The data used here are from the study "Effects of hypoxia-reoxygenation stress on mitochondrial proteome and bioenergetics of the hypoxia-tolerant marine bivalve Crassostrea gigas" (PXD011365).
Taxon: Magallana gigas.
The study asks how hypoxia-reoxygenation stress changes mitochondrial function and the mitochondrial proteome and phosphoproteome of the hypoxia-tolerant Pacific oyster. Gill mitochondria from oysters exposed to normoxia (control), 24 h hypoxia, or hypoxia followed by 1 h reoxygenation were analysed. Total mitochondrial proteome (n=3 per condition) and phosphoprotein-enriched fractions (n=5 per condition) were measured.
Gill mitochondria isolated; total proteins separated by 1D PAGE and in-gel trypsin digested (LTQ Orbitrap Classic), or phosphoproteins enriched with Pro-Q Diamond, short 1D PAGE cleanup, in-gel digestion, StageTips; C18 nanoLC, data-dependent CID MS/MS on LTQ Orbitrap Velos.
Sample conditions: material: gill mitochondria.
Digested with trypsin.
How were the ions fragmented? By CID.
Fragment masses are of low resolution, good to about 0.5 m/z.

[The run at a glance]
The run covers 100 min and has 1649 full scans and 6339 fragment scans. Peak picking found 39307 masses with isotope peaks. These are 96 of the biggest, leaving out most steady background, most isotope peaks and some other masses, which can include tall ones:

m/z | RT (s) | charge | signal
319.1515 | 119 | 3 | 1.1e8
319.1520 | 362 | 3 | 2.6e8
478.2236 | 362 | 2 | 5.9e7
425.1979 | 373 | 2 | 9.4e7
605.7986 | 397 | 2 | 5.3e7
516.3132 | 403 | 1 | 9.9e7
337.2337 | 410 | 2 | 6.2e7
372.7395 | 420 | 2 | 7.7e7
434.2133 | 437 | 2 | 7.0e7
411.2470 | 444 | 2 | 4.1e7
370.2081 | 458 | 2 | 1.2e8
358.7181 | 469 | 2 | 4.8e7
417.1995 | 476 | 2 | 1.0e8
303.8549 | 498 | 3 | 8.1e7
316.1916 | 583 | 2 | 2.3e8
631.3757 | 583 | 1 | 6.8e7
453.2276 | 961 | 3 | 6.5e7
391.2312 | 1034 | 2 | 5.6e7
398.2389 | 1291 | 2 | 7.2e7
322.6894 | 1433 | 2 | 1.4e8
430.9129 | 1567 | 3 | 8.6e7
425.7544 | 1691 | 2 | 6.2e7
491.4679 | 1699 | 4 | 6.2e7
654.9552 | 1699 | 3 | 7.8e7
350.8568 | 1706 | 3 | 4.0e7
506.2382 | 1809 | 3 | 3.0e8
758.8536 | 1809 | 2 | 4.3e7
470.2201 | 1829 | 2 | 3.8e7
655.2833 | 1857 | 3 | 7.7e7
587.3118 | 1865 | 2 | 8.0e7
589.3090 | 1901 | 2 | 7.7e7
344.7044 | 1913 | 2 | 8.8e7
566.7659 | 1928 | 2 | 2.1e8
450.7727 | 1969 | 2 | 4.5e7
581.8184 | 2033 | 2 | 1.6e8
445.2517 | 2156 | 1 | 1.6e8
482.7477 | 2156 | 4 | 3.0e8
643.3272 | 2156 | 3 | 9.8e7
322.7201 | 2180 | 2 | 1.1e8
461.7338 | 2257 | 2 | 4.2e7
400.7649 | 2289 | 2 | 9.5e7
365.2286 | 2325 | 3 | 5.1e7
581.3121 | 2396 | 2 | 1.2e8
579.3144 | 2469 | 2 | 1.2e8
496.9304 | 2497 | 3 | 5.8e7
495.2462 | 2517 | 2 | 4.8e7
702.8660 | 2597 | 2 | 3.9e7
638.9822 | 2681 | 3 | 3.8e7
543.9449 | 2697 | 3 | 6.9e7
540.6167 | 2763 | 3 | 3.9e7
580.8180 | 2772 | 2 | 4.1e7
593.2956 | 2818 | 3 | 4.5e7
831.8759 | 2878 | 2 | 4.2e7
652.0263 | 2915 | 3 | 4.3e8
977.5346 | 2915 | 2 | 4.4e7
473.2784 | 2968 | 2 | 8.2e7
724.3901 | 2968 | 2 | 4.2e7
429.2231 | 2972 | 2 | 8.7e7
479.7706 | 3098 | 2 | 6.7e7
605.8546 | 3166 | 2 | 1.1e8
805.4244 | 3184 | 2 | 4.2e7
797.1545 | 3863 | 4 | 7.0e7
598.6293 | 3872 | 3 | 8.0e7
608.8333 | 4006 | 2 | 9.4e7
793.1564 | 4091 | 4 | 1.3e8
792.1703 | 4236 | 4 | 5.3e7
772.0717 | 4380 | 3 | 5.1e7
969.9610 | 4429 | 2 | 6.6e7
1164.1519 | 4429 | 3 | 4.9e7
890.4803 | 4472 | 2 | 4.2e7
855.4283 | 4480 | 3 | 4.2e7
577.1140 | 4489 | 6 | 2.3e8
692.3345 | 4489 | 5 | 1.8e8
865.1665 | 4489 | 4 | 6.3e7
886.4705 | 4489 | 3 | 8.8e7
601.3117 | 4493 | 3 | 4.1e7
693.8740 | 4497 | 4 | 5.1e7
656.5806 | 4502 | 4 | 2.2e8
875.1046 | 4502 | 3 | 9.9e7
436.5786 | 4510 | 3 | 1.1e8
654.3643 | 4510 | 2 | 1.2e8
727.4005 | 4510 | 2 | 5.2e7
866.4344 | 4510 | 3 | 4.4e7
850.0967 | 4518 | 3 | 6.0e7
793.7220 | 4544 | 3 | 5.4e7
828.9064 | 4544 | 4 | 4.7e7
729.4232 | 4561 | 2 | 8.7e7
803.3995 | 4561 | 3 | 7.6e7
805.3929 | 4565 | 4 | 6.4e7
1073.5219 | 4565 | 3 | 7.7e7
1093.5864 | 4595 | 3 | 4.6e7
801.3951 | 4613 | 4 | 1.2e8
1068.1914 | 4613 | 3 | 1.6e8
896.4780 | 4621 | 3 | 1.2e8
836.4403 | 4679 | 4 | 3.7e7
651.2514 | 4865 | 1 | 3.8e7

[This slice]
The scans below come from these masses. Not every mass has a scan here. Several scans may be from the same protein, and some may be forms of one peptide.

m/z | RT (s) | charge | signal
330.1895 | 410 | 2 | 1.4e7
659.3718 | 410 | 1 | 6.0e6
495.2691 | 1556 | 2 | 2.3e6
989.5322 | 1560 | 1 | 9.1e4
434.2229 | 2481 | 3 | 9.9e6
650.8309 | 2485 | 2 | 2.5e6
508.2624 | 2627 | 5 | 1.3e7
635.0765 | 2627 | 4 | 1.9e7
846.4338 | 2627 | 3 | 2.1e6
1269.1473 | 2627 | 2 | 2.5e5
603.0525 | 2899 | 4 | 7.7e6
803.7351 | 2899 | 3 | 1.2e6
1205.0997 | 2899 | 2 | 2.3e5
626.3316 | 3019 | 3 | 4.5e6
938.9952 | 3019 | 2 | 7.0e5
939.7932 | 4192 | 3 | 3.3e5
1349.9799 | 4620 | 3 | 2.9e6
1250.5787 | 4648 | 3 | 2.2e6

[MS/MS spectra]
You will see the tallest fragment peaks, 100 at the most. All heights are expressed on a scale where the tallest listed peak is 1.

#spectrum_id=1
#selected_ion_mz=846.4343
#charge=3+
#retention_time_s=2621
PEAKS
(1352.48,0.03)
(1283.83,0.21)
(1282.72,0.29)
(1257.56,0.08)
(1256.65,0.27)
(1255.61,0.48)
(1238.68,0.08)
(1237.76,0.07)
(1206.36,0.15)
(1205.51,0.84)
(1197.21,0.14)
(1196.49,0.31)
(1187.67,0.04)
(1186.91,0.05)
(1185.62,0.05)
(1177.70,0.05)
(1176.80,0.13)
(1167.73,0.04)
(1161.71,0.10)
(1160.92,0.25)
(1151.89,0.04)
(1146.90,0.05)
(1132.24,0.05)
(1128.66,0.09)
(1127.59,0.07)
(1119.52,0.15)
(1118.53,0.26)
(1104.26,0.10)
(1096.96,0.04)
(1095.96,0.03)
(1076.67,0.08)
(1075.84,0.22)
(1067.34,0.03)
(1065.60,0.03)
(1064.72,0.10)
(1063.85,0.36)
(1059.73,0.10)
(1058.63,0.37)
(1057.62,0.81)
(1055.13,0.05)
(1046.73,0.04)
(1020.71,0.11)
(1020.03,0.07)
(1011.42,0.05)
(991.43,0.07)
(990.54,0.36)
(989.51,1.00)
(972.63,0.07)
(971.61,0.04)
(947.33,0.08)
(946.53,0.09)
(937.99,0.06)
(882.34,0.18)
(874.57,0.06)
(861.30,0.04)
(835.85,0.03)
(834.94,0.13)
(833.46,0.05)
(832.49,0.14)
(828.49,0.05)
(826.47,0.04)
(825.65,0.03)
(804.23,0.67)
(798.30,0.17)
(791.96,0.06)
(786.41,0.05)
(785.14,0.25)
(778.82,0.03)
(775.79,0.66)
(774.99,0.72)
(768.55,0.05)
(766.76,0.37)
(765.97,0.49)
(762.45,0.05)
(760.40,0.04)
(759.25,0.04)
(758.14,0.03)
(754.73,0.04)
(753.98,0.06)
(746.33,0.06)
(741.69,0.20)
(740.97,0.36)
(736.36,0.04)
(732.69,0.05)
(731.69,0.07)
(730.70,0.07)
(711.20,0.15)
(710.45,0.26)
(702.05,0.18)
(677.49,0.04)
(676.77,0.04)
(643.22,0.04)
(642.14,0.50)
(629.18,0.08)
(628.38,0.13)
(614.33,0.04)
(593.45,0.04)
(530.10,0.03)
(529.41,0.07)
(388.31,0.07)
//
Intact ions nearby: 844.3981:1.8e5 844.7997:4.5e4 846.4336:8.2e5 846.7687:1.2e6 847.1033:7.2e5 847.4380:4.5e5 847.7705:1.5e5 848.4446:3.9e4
Assignments:
989.51 → b_9
1205.51 → y_22++
1057.62 → y_10
774.99 → y_14++
642.14 → y_12++
1255.61 → b_11
1058.63 → y_10 M+1
740.97 → b_13++
990.54 → b_9 M+1
1063.85 → y_19++
1196.49 → b_22++
1282.72 → y_12
1256.65 → b_11 M+1
710.45 → y_13++
1118.53 → b_10
785.14 → y_21+++
1160.92 → b_21++
1075.84 → b_19++
1283.83 → y_12 M+1
882.34 → y_16++
1119.52 → b_10 M+1
832.49 → y_8
1176.80 → y_21++
628.38 → b_6-H2O or b_11++
1104.26 → b_20++
946.53 → y_17++
388.31 → y_4
1020.03 → y_18++
874.57 → b_8
833.46 → y_8 M+1
1185.62 → y_11
593.45 → y_11++
Peptide: KGPESFEVDEHPKPQTTLEGLAK (99%)
From: 3-ketoacyl-CoA thiolase, mitochondrial (A0A8W8N8B2, Magallana gigas)

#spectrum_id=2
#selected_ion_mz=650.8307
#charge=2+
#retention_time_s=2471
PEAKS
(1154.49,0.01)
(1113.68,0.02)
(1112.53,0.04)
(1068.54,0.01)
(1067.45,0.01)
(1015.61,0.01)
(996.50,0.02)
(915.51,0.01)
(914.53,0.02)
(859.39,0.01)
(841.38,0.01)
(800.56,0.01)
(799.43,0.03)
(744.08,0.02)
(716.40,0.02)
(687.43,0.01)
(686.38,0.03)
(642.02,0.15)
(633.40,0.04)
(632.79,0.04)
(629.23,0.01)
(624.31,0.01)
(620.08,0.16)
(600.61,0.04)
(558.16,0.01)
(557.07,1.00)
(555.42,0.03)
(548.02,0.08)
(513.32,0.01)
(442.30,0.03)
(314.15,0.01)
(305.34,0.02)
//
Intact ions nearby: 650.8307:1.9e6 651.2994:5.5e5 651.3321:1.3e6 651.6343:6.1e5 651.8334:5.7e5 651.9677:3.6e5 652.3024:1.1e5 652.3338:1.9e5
Assignments:
557.07 → y_10++
642.02 → precursor-H2O++
548.02 → y_10-H2O++
1112.53 → y_10
600.61 → y_11++
442.30 → y_4
686.38 → y_6
799.43 → y_7
555.42 → y_5
1113.68 → y_10 M+1
996.50 → b_9
914.53 → y_8
800.56 → y_7 M+1
859.39 → b_8
687.43 → y_6 M+1
915.51 → y_8 M+1
Peptide: TSPTDLMIHASK (99%)
From: 3-ketoacyl-CoA thiolase, mitochondrial (A0A8W8N8B2, Magallana gigas)

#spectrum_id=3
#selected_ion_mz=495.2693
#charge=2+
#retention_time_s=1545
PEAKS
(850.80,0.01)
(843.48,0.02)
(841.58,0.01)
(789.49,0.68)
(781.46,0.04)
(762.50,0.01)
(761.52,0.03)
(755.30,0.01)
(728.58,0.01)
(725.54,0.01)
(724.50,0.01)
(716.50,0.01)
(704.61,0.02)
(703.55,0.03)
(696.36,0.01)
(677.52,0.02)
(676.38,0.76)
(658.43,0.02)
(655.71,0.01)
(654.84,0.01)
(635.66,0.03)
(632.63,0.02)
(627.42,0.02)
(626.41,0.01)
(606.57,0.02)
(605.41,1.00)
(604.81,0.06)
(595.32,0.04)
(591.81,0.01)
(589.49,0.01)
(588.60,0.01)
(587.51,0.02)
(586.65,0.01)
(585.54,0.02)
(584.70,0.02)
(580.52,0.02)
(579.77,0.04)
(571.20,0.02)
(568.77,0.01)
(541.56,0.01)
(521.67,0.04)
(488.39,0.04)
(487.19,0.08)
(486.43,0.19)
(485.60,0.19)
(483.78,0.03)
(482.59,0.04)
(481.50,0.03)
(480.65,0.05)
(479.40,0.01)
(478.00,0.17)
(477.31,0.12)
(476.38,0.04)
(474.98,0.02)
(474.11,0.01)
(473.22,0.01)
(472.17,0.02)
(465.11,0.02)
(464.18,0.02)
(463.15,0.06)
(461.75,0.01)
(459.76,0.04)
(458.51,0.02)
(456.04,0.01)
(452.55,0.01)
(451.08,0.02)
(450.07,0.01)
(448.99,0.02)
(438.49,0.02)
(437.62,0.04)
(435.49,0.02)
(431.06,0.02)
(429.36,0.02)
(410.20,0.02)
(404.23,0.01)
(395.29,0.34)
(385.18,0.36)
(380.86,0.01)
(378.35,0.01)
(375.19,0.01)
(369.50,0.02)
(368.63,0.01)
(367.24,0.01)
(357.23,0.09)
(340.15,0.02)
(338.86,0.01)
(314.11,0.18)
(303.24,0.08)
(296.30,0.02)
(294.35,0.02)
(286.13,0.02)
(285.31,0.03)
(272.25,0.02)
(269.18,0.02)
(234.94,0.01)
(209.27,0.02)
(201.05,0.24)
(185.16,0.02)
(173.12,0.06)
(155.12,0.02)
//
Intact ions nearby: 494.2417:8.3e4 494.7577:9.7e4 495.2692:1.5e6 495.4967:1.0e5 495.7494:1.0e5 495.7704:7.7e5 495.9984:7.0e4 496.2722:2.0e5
Assignments:
605.41 → y_5
676.38 → y_6
789.49 → y_7
385.18 → b_4
395.29 → y_3
201.05 → b_2
486.43 → precursor-H2O++
314.11 → b_3
357.23 → a_4
303.24 → y_5++
173.12 → a_2
595.32 → b_6
677.52 → y_6 M+1
606.57 → y_5 M+1
Peptide: AEIAPITM(+15.99)K (99%)
From: 3-ketoacyl-CoA thiolase, mitochondrial (A0A8W8N8B2, Magallana gigas)

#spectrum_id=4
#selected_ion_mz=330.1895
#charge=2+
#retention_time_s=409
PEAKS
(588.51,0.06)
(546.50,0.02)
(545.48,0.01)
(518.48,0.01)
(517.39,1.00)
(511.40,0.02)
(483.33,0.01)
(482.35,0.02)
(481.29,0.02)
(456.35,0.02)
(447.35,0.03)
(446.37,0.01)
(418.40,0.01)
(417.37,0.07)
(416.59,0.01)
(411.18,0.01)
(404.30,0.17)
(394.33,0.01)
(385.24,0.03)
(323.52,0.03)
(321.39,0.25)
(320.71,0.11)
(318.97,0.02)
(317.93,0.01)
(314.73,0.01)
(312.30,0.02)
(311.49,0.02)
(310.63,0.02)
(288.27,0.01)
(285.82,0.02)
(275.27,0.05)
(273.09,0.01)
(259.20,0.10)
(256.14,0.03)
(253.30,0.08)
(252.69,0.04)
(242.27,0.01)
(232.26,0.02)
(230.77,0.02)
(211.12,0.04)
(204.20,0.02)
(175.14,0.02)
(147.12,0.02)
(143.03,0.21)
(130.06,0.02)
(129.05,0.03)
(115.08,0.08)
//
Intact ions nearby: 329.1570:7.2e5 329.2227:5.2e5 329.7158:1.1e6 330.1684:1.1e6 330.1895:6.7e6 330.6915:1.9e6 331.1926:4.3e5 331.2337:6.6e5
Assignments:
517.39 → y_5
321.39 → precursor-H2O++
143.03 → b_2
404.30 → y_4
259.20 → y_5++
115.08 → a_2
588.51 → y_6
275.27 → y_3
256.14 → b_3
385.24 → b_4
204.20 → y_2
518.48 → y_5 M+1
Peptide: AALEAGK (99%)
From: 3-ketoacyl-CoA thiolase, mitochondrial (A0A8W8N8B2, Magallana gigas)

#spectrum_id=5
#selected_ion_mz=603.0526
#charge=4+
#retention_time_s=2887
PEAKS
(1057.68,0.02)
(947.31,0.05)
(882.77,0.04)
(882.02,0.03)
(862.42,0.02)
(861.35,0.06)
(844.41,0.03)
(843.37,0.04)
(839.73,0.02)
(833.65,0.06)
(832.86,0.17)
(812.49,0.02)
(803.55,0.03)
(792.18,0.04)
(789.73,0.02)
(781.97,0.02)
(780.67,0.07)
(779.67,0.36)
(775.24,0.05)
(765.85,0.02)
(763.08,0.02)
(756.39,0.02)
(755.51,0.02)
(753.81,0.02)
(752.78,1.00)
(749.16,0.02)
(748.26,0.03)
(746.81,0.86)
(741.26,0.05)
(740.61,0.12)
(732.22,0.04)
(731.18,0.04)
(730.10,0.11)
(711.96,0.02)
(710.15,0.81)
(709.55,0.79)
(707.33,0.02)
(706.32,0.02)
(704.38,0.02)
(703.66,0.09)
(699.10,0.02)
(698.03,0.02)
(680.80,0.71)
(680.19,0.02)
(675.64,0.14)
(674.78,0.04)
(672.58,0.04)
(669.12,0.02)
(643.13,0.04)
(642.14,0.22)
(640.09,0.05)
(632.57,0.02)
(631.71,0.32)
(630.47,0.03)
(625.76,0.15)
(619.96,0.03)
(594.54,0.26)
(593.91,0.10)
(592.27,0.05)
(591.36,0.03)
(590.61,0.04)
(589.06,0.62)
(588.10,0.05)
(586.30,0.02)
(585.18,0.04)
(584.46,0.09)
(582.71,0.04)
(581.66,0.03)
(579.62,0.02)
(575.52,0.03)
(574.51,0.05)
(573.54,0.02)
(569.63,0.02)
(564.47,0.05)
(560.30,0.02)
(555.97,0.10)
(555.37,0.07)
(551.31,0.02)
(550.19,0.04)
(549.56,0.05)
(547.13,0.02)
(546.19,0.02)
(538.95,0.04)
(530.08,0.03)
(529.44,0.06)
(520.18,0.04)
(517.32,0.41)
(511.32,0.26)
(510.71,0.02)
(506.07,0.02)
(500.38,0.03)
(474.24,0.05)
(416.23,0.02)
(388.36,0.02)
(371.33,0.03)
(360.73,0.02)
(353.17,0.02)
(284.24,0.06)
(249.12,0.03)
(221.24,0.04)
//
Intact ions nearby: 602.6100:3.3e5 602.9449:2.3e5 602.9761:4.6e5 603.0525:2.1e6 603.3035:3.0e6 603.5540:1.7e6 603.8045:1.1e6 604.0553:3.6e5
Assignments:
752.78 → y_20+++
746.81 → b_7 or y_20-H2O+++
709.55 → y_19+++
680.80 → y_18+++
517.32 → y_5 or y_14+++
631.71 → y_17+++
511.32 → y_14-H2O+++
642.14 → y_12++
832.86 → y_15++ or y_8
584.46 → y_11-H2O++
284.24 → b_3
775.24 → y_14++
Peptide: GPESFEVDEHPKPQTTLEGLAK (99%)
From: 3-ketoacyl-CoA thiolase, mitochondrial (A0A8W8N8B2, Magallana gigas)

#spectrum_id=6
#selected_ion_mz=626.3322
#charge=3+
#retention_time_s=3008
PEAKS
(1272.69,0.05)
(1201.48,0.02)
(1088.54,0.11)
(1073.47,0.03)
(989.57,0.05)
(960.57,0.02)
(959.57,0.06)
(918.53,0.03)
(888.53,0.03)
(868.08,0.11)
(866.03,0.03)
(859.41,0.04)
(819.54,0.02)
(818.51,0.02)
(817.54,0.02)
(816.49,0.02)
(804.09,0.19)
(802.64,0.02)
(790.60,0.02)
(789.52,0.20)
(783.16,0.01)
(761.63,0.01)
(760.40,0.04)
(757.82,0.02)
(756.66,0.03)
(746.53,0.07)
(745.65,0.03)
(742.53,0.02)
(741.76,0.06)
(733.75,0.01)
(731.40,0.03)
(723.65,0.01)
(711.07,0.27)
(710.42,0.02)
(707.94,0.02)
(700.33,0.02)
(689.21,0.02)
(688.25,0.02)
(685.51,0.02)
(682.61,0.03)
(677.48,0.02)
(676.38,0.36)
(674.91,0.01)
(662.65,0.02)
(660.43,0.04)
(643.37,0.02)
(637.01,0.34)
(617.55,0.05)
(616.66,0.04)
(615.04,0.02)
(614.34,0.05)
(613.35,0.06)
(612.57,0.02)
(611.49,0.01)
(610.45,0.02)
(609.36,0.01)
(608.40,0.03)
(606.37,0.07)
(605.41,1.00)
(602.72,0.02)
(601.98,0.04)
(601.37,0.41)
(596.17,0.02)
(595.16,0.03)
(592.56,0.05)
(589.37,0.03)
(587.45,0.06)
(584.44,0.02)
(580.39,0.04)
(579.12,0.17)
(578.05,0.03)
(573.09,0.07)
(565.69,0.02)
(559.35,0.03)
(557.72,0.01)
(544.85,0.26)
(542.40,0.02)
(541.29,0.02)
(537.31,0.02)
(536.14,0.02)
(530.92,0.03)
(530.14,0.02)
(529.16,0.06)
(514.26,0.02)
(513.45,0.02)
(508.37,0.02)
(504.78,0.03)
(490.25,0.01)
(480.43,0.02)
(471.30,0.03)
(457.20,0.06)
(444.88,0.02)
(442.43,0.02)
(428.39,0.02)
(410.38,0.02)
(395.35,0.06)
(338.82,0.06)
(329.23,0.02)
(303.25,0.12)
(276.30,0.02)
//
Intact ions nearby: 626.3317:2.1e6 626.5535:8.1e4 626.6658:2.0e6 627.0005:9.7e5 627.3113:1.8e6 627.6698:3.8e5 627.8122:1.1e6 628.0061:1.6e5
Compared with scan 3, this peptide measures about 887.45 Da heavier. Shared peaks include scan 3's y_5, y_5++, y_6 and y_7. Moved by the same mass: that scan's b_2 to 1088.54 (b_11 here), b_4 to 1272.69 (b_13 here).
Assignments:
605.41 → y_5
601.37 → b_12++
676.38 → y_6
637.01 → b_13++
711.07 → y_13++
544.85 → b_11++
789.52 → y_7
804.09 → y_15++
579.12 → y_16+++
303.25 → y_5++
868.08 → y_16++
1088.54 → b_11
606.37 → y_5 M+1
746.53 → y_14++
457.20 → b_5
613.35 → b_7
959.57 → b_10
989.57 → y_9
1272.69 → b_13
760.40 → b_8
682.61 → y_12++
918.53 → y_8
559.35 → y_10++
866.03 → b_17++
888.53 → b_9
677.48 → y_6 M+1
508.37 → y_4
480.43 → b_10++
790.60 → y_7 M+1
685.51 → b_14++
960.57 → b_10 M+1
Peptide: AAQDAGVFKAEIAPITM(+15.99)K (99%)
From: 3-ketoacyl-CoA thiolase, mitochondrial (A0A8W8N8B2, Magallana gigas)

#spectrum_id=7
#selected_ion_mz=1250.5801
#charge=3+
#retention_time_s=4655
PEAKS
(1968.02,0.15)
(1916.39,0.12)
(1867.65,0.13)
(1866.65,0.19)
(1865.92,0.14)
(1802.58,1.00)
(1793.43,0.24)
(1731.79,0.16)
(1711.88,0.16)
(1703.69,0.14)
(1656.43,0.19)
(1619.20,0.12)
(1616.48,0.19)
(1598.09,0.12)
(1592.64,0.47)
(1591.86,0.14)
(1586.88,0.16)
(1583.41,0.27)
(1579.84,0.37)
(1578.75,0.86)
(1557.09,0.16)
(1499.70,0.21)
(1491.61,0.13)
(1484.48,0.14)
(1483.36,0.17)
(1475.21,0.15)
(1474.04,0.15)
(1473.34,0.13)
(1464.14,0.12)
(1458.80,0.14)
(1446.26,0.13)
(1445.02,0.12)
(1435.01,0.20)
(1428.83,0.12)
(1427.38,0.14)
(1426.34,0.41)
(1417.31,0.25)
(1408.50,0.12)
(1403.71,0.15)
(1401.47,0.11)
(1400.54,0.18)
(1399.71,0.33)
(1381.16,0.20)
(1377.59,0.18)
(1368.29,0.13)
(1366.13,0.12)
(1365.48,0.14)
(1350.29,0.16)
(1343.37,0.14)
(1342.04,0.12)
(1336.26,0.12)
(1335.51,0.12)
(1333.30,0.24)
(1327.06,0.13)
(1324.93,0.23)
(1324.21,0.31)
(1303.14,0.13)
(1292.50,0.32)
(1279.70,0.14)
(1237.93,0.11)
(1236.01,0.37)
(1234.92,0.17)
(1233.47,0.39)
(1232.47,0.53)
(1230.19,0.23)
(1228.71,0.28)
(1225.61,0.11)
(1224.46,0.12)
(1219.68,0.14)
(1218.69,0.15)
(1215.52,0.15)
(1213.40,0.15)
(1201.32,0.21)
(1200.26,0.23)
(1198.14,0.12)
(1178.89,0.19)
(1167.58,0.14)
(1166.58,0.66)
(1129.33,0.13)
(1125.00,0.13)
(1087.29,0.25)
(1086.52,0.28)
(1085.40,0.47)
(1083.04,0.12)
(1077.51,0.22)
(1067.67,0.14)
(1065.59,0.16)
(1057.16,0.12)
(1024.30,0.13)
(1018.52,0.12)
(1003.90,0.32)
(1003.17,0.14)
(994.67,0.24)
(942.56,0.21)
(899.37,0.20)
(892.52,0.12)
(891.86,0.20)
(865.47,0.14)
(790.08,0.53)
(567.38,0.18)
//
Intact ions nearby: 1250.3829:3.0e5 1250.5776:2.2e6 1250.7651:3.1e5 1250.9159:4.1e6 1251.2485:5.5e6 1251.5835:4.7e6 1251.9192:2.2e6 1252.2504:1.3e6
Assignments:
1802.58 → b_32++
1578.75 → y_14
1166.58 → y_10
790.08 → y_14++
1232.47 → y_22++
1592.64 → b_29++
1085.40 → b_9
1426.34 → y_25++
1579.84 → y_14 M+1
1236.01 → b_22++
1003.90 → b_18-H2O++
1292.50 → b_23++
1324.21 → y_24-H2O++
1583.41 → b_29-H2O++
1793.43 → b_32-H2O++
1333.30 → y_24++
942.56 → y_17++
891.86 → y_16++
899.37 → b_8
1866.65 → b_16
567.38 → y_4
1711.88 → b_31-H2O++
1065.59 → y_9
1968.02 → b_17
1343.37 → b_24++
1279.70 → y_11
1703.69 → b_15
1067.67 → y_19++
1167.58 → y_10 M+1
865.47 → y_7
1024.30 → y_18++
1125.00 → y_20++
1867.65 → b_16 M+1
Peptide: APEMEDILWDSLTDSYTGFPMAITAENLAEQYK (99%)
From: 3-ketoacyl-CoA thiolase, mitochondrial (A0A8W8N8B2, Magallana gigas)

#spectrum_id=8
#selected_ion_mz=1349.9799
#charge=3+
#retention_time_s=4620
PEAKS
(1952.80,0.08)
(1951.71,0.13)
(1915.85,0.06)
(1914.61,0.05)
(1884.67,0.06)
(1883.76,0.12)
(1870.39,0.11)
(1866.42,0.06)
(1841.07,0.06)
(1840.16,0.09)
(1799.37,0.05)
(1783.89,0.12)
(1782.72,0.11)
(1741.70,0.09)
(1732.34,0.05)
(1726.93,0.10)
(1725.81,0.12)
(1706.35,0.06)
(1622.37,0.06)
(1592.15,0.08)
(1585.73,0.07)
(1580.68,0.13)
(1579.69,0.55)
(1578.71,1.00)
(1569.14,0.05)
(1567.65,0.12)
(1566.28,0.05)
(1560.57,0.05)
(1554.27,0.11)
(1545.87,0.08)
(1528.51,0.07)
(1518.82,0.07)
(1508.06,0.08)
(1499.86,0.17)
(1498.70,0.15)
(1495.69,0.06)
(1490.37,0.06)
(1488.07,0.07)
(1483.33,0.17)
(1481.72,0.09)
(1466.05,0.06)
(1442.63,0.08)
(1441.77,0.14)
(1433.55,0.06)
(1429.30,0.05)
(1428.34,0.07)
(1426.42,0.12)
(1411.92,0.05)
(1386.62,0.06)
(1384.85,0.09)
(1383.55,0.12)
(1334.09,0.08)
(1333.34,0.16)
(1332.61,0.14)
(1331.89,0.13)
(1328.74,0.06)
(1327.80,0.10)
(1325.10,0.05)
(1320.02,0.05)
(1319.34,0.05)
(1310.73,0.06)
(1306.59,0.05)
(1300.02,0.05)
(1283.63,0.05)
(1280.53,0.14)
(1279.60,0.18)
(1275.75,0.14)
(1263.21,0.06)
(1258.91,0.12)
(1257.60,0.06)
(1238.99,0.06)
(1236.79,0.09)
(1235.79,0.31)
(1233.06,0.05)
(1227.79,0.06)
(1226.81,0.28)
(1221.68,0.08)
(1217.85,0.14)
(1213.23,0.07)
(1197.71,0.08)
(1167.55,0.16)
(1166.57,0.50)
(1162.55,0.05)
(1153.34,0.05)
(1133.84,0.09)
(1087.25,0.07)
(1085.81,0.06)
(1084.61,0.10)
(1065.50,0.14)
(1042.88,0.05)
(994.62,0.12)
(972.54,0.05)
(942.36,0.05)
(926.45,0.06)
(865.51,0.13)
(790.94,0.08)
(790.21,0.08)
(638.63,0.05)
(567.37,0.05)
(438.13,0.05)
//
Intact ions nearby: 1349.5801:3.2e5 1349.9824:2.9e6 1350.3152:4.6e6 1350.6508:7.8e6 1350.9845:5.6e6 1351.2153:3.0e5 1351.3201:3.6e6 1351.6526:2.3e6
Against scan 7, the neutral mass is about 298.20 Da heavier. Shared peaks include scan 7's y_4, y_7, y_9, y_10, y_11, y_14, y_24++ and y_25++. Moved by the same mass, divided by the ion's charge: that scan's b_8 to 1197.71 (b_11 here), b_9 to 1383.55 (b_12 here), b_23++ to 1441.77 (b_26++ here), b_29++ to 1741.70 (b_32++ here), b_32++ to 1951.71 (b_35++ here).
Assignments:
1578.71 → y_14
1579.69 → y_14 M+1
1166.57 → y_10
1235.79 → b_22++
1279.60 → y_11
1499.86 → b_13 M+1
1333.34 → y_24++
1167.55 → y_10 M+1
1498.70 → b_13
1275.75 → y_23++
1441.77 → b_26++
1280.53 → y_11 M+1
1332.61 → y_12-H2O
1065.50 → y_9
1951.71 → b_35++
865.51 → y_7
1883.76 → y_17
1725.81 → y_15
1383.55 → b_12
1567.65 → b_14-H2O
1426.42 → y_25++
994.62 → y_8
1084.61 → b_10
1741.70 → b_32++
1481.72 → y_13
1133.84 → b_20++
1840.16 → y_32++
1197.71 → b_11
1592.15 → b_29++
1585.73 → b_14
1518.82 → b_28-H2O++
1884.67 → y_17 M+1
567.37 → y_4
438.13 → y_3
1732.34 → b_32-H2O++
Peptide: LGKAPEMEDILWDSLTDSYTGFPMAITAENLAEQYK (99%)
From: 3-ketoacyl-CoA thiolase, mitochondrial (A0A8W8N8B2, Magallana gigas)

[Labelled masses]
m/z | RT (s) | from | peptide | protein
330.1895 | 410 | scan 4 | AALEAGK | 3-ketoacyl-CoA thiolase, mitochondrial (A0A8W8N8B2)
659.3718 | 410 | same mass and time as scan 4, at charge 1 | AALEAGK | 3-ketoacyl-CoA thiolase, mitochondrial (A0A8W8N8B2)
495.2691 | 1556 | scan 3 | AEIAPITM(+15.99)K | 3-ketoacyl-CoA thiolase, mitochondrial (A0A8W8N8B2)
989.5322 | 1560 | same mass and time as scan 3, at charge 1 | AEIAPITM(+15.99)K | 3-ketoacyl-CoA thiolase, mitochondrial (A0A8W8N8B2)
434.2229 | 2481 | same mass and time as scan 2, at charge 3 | TSPTDLMIHASK | 3-ketoacyl-CoA thiolase, mitochondrial (A0A8W8N8B2)
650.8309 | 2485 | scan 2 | TSPTDLMIHASK | 3-ketoacyl-CoA thiolase, mitochondrial (A0A8W8N8B2)
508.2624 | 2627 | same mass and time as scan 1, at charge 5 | KGPESFEVDEHPKPQTTLEGLAK | 3-ketoacyl-CoA thiolase, mitochondrial (A0A8W8N8B2)
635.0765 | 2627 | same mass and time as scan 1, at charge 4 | KGPESFEVDEHPKPQTTLEGLAK | 3-ketoacyl-CoA thiolase, mitochondrial (A0A8W8N8B2)
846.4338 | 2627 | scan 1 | KGPESFEVDEHPKPQTTLEGLAK | 3-ketoacyl-CoA thiolase, mitochondrial (A0A8W8N8B2)
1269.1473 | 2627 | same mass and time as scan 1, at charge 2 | KGPESFEVDEHPKPQTTLEGLAK | 3-ketoacyl-CoA thiolase, mitochondrial (A0A8W8N8B2)
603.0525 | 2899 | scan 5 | GPESFEVDEHPKPQTTLEGLAK | 3-ketoacyl-CoA thiolase, mitochondrial (A0A8W8N8B2)
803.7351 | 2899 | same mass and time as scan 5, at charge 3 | GPESFEVDEHPKPQTTLEGLAK | 3-ketoacyl-CoA thiolase, mitochondrial (A0A8W8N8B2)
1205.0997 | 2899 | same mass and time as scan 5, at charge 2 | GPESFEVDEHPKPQTTLEGLAK | 3-ketoacyl-CoA thiolase, mitochondrial (A0A8W8N8B2)
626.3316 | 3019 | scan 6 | AAQDAGVFKAEIAPITM(+15.99)K | 3-ketoacyl-CoA thiolase, mitochondrial (A0A8W8N8B2)
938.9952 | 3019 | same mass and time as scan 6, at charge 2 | AAQDAGVFKAEIAPITM(+15.99)K | 3-ketoacyl-CoA thiolase, mitochondrial (A0A8W8N8B2)
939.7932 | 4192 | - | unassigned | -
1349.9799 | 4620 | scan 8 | LGKAPEMEDILWDSLTDSYTGFPMAITAENLAEQYK | 3-ketoacyl-CoA thiolase, mitochondrial (A0A8W8N8B2)
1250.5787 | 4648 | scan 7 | APEMEDILWDSLTDSYTGFPMAITAENLAEQYK | 3-ketoacyl-CoA thiolase, mitochondrial (A0A8W8N8B2)

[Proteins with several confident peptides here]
- Scans 1, 2, 3, 4, 5, 6, 7 and 8: 8 peptides of 3-ketoacyl-CoA thiolase, mitochondrial (A0A8W8N8B2, Magallana gigas). These scans cover residues 30-48, 142-177, 196-213 and 216-238 of its 400 residues.